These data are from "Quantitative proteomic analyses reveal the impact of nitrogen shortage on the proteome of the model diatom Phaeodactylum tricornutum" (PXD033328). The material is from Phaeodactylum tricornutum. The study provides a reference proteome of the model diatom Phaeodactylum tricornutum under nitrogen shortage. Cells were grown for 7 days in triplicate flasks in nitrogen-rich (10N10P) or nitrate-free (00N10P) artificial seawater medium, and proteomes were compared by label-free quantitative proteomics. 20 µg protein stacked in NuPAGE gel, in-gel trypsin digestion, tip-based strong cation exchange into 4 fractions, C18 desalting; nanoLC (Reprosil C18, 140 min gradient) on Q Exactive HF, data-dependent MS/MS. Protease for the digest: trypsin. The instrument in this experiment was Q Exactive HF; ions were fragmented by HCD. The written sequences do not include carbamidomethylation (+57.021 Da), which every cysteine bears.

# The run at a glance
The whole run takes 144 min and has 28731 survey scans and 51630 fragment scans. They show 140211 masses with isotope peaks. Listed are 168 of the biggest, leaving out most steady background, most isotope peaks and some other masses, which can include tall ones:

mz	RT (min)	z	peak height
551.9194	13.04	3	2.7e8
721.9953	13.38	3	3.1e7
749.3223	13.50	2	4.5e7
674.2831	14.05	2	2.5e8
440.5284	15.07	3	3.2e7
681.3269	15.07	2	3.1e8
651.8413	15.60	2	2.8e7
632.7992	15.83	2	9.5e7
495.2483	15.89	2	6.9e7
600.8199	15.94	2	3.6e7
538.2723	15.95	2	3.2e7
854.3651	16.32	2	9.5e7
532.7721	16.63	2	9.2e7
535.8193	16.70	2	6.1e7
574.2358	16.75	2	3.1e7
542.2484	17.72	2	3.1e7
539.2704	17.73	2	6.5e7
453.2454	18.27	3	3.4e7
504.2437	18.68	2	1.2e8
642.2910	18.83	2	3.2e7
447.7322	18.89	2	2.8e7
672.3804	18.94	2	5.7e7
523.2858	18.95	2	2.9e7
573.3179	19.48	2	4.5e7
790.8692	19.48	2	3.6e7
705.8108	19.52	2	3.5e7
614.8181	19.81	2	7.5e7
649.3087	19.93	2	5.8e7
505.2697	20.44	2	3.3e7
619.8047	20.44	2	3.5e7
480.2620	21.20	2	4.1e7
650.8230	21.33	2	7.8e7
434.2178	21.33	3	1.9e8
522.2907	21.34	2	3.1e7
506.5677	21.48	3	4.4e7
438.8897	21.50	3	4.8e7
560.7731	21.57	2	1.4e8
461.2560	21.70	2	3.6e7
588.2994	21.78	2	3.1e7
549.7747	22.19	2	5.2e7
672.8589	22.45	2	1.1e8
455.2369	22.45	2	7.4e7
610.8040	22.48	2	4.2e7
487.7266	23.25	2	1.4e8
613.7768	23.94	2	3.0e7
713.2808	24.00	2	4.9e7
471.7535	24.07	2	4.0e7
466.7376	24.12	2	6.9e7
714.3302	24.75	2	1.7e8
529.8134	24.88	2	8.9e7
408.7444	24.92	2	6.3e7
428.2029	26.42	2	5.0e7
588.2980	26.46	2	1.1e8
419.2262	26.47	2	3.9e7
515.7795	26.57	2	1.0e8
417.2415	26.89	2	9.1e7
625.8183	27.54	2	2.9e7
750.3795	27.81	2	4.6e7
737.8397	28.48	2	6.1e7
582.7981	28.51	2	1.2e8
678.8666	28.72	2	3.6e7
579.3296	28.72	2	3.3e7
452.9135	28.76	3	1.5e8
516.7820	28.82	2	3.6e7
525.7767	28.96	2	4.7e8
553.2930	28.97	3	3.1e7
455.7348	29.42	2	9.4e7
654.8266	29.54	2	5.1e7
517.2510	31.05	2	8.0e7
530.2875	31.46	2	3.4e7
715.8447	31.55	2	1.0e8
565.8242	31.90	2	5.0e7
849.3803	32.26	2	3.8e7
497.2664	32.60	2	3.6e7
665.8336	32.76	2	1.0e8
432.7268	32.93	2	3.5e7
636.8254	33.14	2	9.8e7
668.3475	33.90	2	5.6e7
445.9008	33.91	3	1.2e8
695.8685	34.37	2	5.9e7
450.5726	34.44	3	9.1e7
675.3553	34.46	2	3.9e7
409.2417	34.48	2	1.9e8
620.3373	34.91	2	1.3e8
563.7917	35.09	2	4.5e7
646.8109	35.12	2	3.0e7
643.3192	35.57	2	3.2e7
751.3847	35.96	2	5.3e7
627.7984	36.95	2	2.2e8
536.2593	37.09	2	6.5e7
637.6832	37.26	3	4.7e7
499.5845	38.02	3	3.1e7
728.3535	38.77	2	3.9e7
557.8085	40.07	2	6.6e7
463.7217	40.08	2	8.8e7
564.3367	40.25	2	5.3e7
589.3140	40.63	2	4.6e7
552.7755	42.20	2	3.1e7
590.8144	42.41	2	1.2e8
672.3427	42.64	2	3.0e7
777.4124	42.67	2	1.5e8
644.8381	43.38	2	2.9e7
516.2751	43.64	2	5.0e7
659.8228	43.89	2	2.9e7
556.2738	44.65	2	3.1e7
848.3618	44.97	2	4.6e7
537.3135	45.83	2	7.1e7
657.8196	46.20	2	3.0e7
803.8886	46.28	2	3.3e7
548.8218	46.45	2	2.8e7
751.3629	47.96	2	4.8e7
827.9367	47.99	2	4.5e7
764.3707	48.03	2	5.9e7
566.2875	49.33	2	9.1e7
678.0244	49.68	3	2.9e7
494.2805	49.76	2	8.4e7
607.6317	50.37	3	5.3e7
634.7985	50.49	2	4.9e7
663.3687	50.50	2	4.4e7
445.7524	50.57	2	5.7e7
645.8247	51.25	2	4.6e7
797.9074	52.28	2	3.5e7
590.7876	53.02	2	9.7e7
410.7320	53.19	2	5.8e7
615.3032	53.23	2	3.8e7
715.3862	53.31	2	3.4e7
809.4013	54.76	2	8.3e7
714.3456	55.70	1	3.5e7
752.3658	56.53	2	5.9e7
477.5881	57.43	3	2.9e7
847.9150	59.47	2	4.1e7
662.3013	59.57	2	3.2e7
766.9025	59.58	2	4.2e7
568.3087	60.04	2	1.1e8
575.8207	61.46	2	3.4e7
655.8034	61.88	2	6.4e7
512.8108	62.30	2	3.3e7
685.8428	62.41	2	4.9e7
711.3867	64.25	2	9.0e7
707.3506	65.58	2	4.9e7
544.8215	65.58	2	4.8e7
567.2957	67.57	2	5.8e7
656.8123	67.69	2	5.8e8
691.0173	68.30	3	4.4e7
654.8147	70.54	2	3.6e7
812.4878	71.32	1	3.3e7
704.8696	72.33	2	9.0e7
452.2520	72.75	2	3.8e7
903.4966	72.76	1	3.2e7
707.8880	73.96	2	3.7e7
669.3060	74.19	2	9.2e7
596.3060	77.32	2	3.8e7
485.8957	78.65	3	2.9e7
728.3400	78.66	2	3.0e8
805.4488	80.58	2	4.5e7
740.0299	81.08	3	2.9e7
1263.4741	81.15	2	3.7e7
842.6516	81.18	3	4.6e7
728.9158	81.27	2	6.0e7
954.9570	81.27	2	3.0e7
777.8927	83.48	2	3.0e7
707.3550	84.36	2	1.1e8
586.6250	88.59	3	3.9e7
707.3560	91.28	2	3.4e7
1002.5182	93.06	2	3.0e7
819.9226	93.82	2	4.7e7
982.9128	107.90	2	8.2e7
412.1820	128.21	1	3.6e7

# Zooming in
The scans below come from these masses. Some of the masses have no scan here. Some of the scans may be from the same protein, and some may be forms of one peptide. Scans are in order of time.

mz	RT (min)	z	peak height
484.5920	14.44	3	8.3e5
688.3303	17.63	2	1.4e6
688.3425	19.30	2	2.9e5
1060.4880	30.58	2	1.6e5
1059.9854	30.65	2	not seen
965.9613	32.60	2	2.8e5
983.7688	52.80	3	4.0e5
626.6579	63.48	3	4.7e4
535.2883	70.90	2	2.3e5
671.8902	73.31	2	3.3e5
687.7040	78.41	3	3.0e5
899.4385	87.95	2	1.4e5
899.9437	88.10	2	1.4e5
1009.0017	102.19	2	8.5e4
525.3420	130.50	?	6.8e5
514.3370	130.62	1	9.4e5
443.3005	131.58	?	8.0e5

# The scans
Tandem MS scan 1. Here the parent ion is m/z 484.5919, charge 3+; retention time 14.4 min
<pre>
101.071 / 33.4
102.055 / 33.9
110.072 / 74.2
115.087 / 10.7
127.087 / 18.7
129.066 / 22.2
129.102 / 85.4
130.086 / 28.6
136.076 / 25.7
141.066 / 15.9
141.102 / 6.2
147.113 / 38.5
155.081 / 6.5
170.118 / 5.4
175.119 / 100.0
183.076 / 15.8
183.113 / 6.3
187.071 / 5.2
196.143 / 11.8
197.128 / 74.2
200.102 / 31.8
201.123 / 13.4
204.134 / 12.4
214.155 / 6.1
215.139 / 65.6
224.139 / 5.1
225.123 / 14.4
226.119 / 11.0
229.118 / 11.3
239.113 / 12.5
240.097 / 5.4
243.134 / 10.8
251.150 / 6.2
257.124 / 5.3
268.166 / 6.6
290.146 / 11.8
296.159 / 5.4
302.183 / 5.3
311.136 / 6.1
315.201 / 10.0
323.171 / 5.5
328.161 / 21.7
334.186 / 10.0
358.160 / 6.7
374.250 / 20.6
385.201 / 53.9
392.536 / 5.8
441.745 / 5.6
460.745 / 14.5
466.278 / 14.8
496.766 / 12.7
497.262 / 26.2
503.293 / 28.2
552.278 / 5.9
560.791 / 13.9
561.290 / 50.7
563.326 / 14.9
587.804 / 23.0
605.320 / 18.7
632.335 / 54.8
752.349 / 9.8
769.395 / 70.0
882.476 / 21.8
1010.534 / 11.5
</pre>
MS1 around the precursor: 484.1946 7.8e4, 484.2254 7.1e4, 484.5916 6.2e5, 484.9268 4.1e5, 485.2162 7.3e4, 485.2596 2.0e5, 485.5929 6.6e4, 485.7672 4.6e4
What each peak is:
ion	m/z
imm(Q)	101.071
a1+	102.055
imm(H)	110.072
y1+	175.119
int(AQ)	200.102
a2+	215.139
b2-H2O+	225.123
b2+	243.134
int(IH)	251.150
int(QQ)	257.124
b3-H2O+	296.159
int(AQQ)	328.161
y3+	374.250
y6++	385.201
y7++	441.745
y8-H2O++	496.766
y8-NH3++	497.262
y4+	503.293
b5-H2O+	552.278
y9-H2O++	560.791
y9-NH3++	561.290
y10++	605.320
y5+	632.335
y6+	769.395
y7+	882.476
y8+	1010.534
Putative peptide: ELAQQIHEEAKR
Estimated probability: 99%
From: RNA helicase (PTTT1_LOCUS12444, A0A8J9X0P2)

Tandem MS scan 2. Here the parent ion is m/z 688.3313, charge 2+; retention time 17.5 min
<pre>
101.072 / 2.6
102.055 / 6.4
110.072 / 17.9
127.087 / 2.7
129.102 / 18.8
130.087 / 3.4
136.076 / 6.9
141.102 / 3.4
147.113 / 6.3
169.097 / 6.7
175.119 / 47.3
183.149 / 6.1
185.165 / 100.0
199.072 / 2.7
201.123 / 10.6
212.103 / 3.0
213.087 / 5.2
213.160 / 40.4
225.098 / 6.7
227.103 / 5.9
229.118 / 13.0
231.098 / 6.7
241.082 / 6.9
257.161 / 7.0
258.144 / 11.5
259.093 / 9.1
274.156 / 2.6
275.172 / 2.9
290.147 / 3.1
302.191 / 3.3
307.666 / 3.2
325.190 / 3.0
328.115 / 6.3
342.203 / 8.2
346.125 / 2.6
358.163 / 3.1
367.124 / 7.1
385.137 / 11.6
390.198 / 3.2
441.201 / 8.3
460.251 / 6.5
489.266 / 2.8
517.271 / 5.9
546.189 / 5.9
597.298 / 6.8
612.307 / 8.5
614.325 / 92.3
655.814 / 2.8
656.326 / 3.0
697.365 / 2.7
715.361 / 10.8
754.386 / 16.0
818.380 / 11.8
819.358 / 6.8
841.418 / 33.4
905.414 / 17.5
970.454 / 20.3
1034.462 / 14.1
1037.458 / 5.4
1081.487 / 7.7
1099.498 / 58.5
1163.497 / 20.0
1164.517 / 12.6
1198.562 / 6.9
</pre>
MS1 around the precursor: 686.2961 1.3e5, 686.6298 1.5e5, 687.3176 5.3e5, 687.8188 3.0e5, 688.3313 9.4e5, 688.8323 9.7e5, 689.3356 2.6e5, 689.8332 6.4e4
What each peak is:
ion	m/z
imm(E)	102.055
y1+	175.119
a2+	185.165
int(VE-CO)	201.123
int(PGG)	212.103
b2+	213.160
int(VE)	229.118
int(EE-CO)	231.098
int(EE-H2O)	241.082
int(EE)	259.093
y2+	290.147
y6++	307.666
int(PGGI)	325.190
int(EES-H2O)	328.115
b3+	342.203
int(EES)	346.125
int(VEE)	358.163
y4+	460.251
y5+	517.271
y6+	614.325
precursor-CH4SO++	656.326
y7-CH4SO+	697.365
y8-CH4SO+	754.386
y8+	818.380
y9-CH4SO+	841.418
y9+	905.414
y10-CH4SO+	970.454
y10+	1034.462
y11-CH4SO+	1099.498
y11+	1163.497
y12-CH4SO+	1198.562
Putative peptide: IVEESGM[+15.9949]PGGIDR
Estimated probability: 99%
From: RNA helicase (PTTT1_LOCUS12444, A0A8J9X0P2)

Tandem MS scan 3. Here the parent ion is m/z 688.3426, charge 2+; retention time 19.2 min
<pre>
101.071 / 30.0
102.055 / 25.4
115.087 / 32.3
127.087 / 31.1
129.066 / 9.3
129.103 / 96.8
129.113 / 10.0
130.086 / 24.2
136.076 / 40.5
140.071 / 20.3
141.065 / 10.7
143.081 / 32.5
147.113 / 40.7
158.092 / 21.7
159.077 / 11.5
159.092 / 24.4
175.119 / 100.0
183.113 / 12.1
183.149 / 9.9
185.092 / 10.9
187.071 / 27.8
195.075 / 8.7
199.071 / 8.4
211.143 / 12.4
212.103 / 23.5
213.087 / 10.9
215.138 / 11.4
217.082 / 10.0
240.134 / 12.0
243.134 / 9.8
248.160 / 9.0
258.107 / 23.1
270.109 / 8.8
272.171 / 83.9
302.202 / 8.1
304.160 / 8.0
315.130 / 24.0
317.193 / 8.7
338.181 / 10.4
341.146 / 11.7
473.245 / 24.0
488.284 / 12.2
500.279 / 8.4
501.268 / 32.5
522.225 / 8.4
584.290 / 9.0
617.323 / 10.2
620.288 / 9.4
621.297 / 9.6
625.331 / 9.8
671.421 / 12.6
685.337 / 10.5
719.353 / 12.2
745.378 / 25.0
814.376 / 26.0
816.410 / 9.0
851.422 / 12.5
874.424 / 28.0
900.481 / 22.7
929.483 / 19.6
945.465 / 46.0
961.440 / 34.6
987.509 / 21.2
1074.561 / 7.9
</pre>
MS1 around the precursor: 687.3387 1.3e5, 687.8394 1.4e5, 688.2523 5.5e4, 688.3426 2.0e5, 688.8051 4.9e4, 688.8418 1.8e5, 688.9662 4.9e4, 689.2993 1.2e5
What each peak is:
ion	m/z
a1+	101.071
imm(E)	102.055
y1-H2O+	129.103
y1-NH3+	130.086
y1+	147.113
b2-H2O+	212.103
b2-NH3+	213.087
y2+	248.160
b3-H2O+	341.146
y5+	620.288
y5+ isotope	621.297
y6+	719.353
Putative peptide: QTESPLVENETK isolated at M+1
Estimated probability: 90%
From: Uncharacterized protein (PTTT1_LOCUS14050, A0A8J9T9G9)

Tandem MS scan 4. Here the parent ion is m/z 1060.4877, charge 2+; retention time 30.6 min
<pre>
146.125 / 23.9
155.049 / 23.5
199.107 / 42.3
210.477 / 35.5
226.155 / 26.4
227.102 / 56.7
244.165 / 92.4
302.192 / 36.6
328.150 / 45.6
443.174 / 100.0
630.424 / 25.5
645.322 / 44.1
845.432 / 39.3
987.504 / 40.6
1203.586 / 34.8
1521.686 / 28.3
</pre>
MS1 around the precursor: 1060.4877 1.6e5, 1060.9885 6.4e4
What each peak is:
ion	m/z
a3+	226.155
y2+	244.165
int(PET)	328.150
int(PETD)	443.174
y6+	645.322
y8+	845.432
y10+	987.504
y12+	1203.586
Putative peptide: GVPETDTSETDAASLGTDQPK isolated at M+1
Estimated probability: 90%
From: Uncharacterized protein (PTTT1_LOCUS14050, A0A8J9T9G9)

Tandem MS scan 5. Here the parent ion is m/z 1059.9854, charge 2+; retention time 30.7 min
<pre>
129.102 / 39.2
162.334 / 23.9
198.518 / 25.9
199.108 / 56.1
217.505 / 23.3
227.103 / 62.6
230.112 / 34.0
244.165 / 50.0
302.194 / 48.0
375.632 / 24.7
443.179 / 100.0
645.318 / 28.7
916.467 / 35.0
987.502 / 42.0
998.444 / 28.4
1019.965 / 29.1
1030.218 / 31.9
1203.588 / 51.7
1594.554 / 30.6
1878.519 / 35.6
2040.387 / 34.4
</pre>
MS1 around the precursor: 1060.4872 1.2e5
What each peak is:
ion	m/z
a2+	129.102
int(AAS)	230.112
y2+	244.165
int(PETD)	443.179
y6+	645.318
y9+	916.467
y10+	987.502
y12+	1203.588
Putative peptide: GVPETDTSETDAASLGTDQPK
Estimated probability: 90%
From: Uncharacterized protein (PTTT1_LOCUS14050, A0A8J9T9G9)

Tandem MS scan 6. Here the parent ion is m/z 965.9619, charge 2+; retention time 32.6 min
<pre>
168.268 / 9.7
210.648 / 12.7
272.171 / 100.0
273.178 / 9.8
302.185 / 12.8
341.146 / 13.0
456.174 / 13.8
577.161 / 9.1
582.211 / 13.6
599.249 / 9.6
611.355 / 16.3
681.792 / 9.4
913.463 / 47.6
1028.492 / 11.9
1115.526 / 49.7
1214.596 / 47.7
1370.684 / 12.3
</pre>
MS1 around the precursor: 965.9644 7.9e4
What each peak is:
ion	m/z
y2+	272.171
b3-NH3+	341.146
b4-NH3+	456.174
y5+	611.355
y9+	913.463
y10+	1028.492
y11+	1115.526
y12+	1214.596
y14+	1370.684
Putative peptide: QTQDSGVVSDGTGSPLEPR isolated at M+1
Estimated probability: 90%
From: Uncharacterized protein (PTTT1_LOCUS14050, A0A8J9T9G9)

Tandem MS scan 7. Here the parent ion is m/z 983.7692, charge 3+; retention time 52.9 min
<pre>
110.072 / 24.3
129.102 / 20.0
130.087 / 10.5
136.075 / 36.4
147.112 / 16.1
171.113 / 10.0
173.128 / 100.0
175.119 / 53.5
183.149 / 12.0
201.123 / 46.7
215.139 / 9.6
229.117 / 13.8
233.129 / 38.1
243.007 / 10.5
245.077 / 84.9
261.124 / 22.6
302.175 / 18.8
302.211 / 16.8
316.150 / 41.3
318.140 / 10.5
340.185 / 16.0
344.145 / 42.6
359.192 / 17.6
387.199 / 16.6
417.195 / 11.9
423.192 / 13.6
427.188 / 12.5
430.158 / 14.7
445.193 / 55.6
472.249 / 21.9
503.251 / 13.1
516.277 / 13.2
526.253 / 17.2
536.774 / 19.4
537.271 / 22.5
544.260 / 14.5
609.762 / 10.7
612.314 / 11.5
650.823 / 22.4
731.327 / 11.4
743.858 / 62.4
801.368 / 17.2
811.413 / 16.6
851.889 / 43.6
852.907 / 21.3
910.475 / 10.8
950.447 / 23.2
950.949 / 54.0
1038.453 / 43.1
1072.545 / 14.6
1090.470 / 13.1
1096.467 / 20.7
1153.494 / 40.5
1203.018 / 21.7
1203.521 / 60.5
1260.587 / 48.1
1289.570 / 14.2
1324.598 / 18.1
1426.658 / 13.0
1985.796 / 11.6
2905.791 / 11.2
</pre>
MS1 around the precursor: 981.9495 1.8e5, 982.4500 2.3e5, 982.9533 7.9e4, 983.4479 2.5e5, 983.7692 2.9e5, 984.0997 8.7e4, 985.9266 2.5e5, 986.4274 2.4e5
What each peak is:
ion	m/z
a2+	173.128
y1+	175.119
b2+	201.123
int(LD)	229.117
int(DE)	245.077
b3+	316.150
int(DEV)	344.145
a4+	417.195
b4-H2O+	427.188
b4+	445.193
y8++	472.249
b5-H2O+	526.253
y9++	536.774
y9++ isotope	537.271
b5+	544.260
y11++	650.823
y13++	743.858
y14++	801.368
y15++	851.889
y19++	1038.453
y9+	1072.545
y21++	1153.494
y22++	1203.018
y22++ isotope	1203.521
Putative peptide: SLDEVVDDGSNDTDADLDEGEERPSLR isolated at M+1
Estimated probability: 99%
From: Uncharacterized protein (PTTT1_LOCUS14050, A0A8J9T9G9)

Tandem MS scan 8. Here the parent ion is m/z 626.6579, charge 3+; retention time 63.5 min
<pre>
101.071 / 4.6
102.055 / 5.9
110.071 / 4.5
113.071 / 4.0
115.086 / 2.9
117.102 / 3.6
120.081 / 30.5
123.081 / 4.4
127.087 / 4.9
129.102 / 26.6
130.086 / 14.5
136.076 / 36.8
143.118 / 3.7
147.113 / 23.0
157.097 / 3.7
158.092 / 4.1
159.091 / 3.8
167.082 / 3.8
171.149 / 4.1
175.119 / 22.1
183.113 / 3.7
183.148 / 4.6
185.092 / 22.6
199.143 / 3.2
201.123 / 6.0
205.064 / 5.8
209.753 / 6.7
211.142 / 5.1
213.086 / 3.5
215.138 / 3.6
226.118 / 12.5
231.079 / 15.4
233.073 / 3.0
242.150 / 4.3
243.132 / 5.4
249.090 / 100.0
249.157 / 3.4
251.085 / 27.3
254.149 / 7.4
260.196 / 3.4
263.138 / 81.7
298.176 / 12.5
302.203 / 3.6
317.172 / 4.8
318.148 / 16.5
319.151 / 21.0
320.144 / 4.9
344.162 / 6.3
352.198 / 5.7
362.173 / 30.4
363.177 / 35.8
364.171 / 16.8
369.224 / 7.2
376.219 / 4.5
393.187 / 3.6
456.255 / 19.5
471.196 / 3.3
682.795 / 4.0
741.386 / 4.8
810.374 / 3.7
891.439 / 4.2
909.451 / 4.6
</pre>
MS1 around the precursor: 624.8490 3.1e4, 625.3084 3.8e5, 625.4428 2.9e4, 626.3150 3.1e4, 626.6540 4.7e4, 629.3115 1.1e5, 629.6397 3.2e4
What each peak is:
ion	m/z
imm(Q)	101.071
a1+	102.055
imm(H)	110.071
imm(F)	120.081
y1-NH3+	158.092
y1+	175.119
y3-NH3+	352.198
y3+	369.224
y4+	456.255
b4+	471.196
y7+	741.386
b7+	810.374
b8-H2O+	891.439
b8+	909.451
Putative peptide: EFGHPLEVVQDGISPPR isolated at M+1
Estimated probability: 85%
From: Uncharacterized protein (PTTT1_LOCUS14050, A0A8J9T9G9)

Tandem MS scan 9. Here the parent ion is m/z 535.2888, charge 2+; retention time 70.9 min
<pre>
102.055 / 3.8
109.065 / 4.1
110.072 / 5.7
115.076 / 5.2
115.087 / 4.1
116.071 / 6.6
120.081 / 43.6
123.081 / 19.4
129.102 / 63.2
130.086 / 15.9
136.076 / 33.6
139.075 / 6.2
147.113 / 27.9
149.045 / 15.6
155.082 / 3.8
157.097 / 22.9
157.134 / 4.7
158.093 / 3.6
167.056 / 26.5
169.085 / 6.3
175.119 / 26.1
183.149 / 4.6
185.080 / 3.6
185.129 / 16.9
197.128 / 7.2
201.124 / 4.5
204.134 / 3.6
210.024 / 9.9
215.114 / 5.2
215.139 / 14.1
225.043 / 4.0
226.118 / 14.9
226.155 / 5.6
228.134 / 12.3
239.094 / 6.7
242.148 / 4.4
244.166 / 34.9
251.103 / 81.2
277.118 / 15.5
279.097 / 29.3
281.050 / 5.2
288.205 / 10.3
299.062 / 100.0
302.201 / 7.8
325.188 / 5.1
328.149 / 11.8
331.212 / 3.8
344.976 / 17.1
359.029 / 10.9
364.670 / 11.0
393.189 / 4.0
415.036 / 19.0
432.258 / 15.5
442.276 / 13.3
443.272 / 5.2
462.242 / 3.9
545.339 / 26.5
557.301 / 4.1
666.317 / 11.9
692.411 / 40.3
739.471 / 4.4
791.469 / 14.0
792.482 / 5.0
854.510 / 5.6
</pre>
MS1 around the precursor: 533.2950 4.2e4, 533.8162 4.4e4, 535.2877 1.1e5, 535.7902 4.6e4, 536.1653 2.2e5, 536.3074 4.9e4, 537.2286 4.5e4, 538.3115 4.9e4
What each peak is:
ion	m/z
imm(F)	120.081
imm(Y)	136.076
y1-NH3+	158.093
y1+	175.119
y2-NH3+	215.114
a2+	251.103
b2+	279.097
y3+	331.212
y4+	432.258
y5+	545.339
y6+	692.411
y7+	791.469
Putative peptide: DYVFLTVGR
Estimated probability: 99%
From: RNA helicase (PTTT1_LOCUS12444, A0A8J9X0P2)

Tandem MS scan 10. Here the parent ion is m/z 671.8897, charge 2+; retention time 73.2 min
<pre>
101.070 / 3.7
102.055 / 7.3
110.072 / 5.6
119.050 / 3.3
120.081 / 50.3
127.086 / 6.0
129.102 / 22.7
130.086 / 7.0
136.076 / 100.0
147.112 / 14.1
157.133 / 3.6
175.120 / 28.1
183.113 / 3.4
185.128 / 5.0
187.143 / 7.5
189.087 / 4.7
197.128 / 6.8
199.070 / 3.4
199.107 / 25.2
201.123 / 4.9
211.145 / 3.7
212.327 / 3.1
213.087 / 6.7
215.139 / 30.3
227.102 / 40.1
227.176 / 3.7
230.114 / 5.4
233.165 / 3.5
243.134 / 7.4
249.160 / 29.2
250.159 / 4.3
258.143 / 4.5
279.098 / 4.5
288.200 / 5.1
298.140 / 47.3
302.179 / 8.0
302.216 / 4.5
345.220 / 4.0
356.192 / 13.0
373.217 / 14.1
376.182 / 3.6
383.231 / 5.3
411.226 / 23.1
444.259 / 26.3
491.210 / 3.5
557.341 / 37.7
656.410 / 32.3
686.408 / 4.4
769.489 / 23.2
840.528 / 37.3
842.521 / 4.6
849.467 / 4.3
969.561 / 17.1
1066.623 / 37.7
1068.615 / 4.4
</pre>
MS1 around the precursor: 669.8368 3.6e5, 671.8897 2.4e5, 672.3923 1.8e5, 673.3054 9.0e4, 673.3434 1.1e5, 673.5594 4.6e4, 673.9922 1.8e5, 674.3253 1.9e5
What each peak is:
ion	m/z
imm(E)	102.055
imm(Y)	136.076
int(AL-CO)	157.133
y1+	175.120
int(AL)	185.128
int(PT)	199.107
int(PE)	227.102
a2+	249.160
int(PEA)	298.140
b3-H2O+	356.192
y3+	373.217
int(LAPT)	383.231
int(PEAL)	411.226
y4+	444.259
y5+	557.341
y6+	656.410
y7+	769.489
y8+	840.528
y9+	969.561
y10+	1066.623
Putative peptide: IYPEALVLAPTR
Estimated probability: 99%
From: RNA helicase (PTTT1_LOCUS12444, A0A8J9X0P2)

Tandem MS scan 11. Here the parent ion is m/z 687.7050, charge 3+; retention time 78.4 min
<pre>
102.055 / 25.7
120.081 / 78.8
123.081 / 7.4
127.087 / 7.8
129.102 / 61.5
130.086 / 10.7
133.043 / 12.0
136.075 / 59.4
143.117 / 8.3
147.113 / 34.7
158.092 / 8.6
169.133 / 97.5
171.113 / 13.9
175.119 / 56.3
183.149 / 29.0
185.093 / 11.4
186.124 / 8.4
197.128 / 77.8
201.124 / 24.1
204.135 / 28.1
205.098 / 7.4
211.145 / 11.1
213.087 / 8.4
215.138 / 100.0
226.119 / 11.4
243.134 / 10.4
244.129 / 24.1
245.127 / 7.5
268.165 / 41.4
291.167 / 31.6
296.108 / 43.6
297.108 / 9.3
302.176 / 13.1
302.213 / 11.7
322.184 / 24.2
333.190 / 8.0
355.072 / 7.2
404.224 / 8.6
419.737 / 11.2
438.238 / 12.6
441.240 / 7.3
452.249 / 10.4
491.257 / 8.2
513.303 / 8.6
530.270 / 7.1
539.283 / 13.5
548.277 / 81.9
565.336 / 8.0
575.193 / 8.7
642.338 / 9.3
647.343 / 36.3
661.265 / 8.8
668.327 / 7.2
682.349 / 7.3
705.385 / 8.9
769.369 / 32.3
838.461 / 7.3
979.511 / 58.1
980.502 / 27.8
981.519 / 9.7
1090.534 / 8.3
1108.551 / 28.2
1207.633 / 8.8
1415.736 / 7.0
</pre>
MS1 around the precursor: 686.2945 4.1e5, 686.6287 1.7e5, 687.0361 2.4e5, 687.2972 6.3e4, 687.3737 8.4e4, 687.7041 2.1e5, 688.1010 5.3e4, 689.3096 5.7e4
What each peak is:
ion	m/z
a1+	102.055
imm(F)	120.081
y1-H2O+	129.102
y1-NH3+	130.086
y1+	147.113
y2-H2O+	186.124
y2+	204.135
a2+	215.138
b2+	243.134
int(PVA)	268.165
y3+	291.167
y4+	438.238
y5+	539.283
y6+	668.327
y7+	769.369
y9+	979.511
y10-H2O+	1090.534
y10+	1108.551
y11+	1207.633
Putative peptide: ELPVAVDKVEPLTETFSGK isolated at M+2
Estimated probability: 99%
From: Uncharacterized protein (PTTT1_LOCUS14050, A0A8J9T9G9)

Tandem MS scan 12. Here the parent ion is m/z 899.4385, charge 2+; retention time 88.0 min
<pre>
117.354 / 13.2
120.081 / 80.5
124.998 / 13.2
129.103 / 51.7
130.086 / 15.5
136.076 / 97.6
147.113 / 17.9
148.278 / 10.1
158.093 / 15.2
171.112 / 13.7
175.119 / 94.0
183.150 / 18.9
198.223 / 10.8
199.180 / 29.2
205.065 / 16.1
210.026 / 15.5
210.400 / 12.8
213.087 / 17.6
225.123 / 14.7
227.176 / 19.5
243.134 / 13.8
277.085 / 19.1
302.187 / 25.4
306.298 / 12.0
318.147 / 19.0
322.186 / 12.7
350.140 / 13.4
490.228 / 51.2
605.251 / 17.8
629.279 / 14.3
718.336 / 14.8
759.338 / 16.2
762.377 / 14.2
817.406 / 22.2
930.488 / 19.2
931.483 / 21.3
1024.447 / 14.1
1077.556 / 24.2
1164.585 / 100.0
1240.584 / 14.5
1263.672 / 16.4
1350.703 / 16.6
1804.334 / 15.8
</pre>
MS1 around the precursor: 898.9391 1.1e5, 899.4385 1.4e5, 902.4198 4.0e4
What each peak is:
ion	m/z
imm(F)	120.081
y1-NH3+	158.093
b2+	171.112
y1+	175.119
int(GM[+15.9949])	205.065
int(M[+15.9949]E)	277.085
b3+	318.147
y4+	490.228
y5+	605.251
y6+	718.336
y7+	817.406
y8+	930.488
y9+	1077.556
y10+	1164.585
y11+	1263.672
y12+	1350.703
Putative peptide: LGM[+15.9949]ESVSFLVLDEADR isolated at M+1
Estimated probability: 99%
From: RNA helicase (PTTT1_LOCUS12444, A0A8J9X0P2)

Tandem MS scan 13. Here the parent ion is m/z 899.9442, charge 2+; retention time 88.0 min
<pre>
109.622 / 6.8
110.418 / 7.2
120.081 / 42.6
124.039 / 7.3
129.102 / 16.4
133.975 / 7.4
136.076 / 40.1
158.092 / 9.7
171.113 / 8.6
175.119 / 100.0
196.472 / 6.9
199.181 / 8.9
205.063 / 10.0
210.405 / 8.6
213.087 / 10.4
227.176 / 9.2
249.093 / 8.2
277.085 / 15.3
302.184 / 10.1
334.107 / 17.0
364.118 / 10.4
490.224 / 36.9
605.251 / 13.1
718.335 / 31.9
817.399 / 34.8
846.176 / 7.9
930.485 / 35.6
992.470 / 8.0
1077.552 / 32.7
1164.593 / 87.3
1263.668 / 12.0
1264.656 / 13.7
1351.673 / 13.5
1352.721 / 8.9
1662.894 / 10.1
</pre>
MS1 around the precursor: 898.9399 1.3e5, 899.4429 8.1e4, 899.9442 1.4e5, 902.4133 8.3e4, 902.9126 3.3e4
What each peak is:
ion	m/z
imm(F)	120.081
y1-NH3+	158.092
b2+	171.113
y1+	175.119
int(GM[+15.9949])	205.063
int(M[+15.9949]E)	277.085
int(GM[+15.9949]E)	334.107
int(M[+15.9949]ES)	364.118
y4+	490.224
y5+	605.251
y6+	718.335
y7+	817.399
y8+	930.485
y9+	1077.552
y10+	1164.593
y11+	1263.668
Putative peptide: LGM[+15.9949]ESVSFLVLDEADR isolated at M+2
Estimated probability: 99%
From: RNA helicase (PTTT1_LOCUS12444, A0A8J9X0P2)

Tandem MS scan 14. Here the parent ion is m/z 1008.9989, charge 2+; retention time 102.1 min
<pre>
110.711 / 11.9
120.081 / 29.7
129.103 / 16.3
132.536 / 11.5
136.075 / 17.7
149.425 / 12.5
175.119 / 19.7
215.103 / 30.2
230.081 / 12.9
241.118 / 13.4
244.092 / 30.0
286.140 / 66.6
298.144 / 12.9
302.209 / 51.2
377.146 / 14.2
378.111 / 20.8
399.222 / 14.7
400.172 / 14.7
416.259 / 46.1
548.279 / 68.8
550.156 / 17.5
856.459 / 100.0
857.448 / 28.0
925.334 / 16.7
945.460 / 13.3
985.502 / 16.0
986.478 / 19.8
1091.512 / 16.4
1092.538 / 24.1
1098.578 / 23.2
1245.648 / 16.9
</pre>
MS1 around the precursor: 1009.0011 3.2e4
What each peak is:
ion	m/z
imm(F)	120.081
y1+	175.119
b2+	215.103
int(QD)	244.092
b3+	286.140
b4+	399.222
y3+	416.259
y7+	856.459
y8+	985.502
y9+	1098.578
y10+	1245.648
Putative peptide: DVALQDEFLEPVEDQLR isolated at M+1
Estimated probability: 98%
From: Uncharacterized protein (PTTT1_LOCUS14050, A0A8J9T9G9)

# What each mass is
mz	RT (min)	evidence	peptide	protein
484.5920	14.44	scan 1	ELAQQIHEEAKR	RNA helicase (A0A8J9X0P2)
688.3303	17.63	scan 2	IVEESGM[+15.9949]PGGIDR	RNA helicase (A0A8J9X0P2)
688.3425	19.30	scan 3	QTESPLVENETK isolated at M+1	Uncharacterized protein (A0A8J9T9G9)
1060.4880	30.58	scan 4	GVPETDTSETDAASLGTDQPK isolated at M+1	Uncharacterized protein (A0A8J9T9G9)
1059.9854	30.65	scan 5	GVPETDTSETDAASLGTDQPK	Uncharacterized protein (A0A8J9T9G9)
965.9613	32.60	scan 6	QTQDSGVVSDGTGSPLEPR isolated at M+1	Uncharacterized protein (A0A8J9T9G9)
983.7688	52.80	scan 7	SLDEVVDDGSNDTDADLDEGEERPSLR isolated at M+1	Uncharacterized protein (A0A8J9T9G9)
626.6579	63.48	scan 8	EFGHPLEVVQDGISPPR isolated at M+1	Uncharacterized protein (A0A8J9T9G9)
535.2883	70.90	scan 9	DYVFLTVGR	RNA helicase (A0A8J9X0P2)
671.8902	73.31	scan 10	IYPEALVLAPTR	RNA helicase (A0A8J9X0P2)
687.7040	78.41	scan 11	ELPVAVDKVEPLTETFSGK isolated at M+2	Uncharacterized protein (A0A8J9T9G9)
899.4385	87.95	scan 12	LGM[+15.9949]ESVSFLVLDEADR isolated at M+1	RNA helicase (A0A8J9X0P2)
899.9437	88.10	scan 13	LGM[+15.9949]ESVSFLVLDEADR isolated at M+2	RNA helicase (A0A8J9X0P2)
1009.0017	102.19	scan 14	DVALQDEFLEPVEDQLR isolated at M+1	Uncharacterized protein (A0A8J9T9G9)
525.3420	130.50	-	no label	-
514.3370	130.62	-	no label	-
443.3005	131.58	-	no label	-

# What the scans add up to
- Scans 1, 2, 9, 10, 12 and 13: 5 peptides of RNA helicase (PTTT1_LOCUS12444, A0A8J9X0P2). These scans cover residues 137-160, 208-223, 236-248 and 271-279 of its 489 residues.
- Scans 3, 4, 5, 6, 7, 8, 11 and 14: 7 peptides of Uncharacterized protein (PTTT1_LOCUS14050, A0A8J9T9G9). These scans cover residues 197-215, 241-273, 398-424, 432-448, 622-640 and 648-664 of its 721 residues.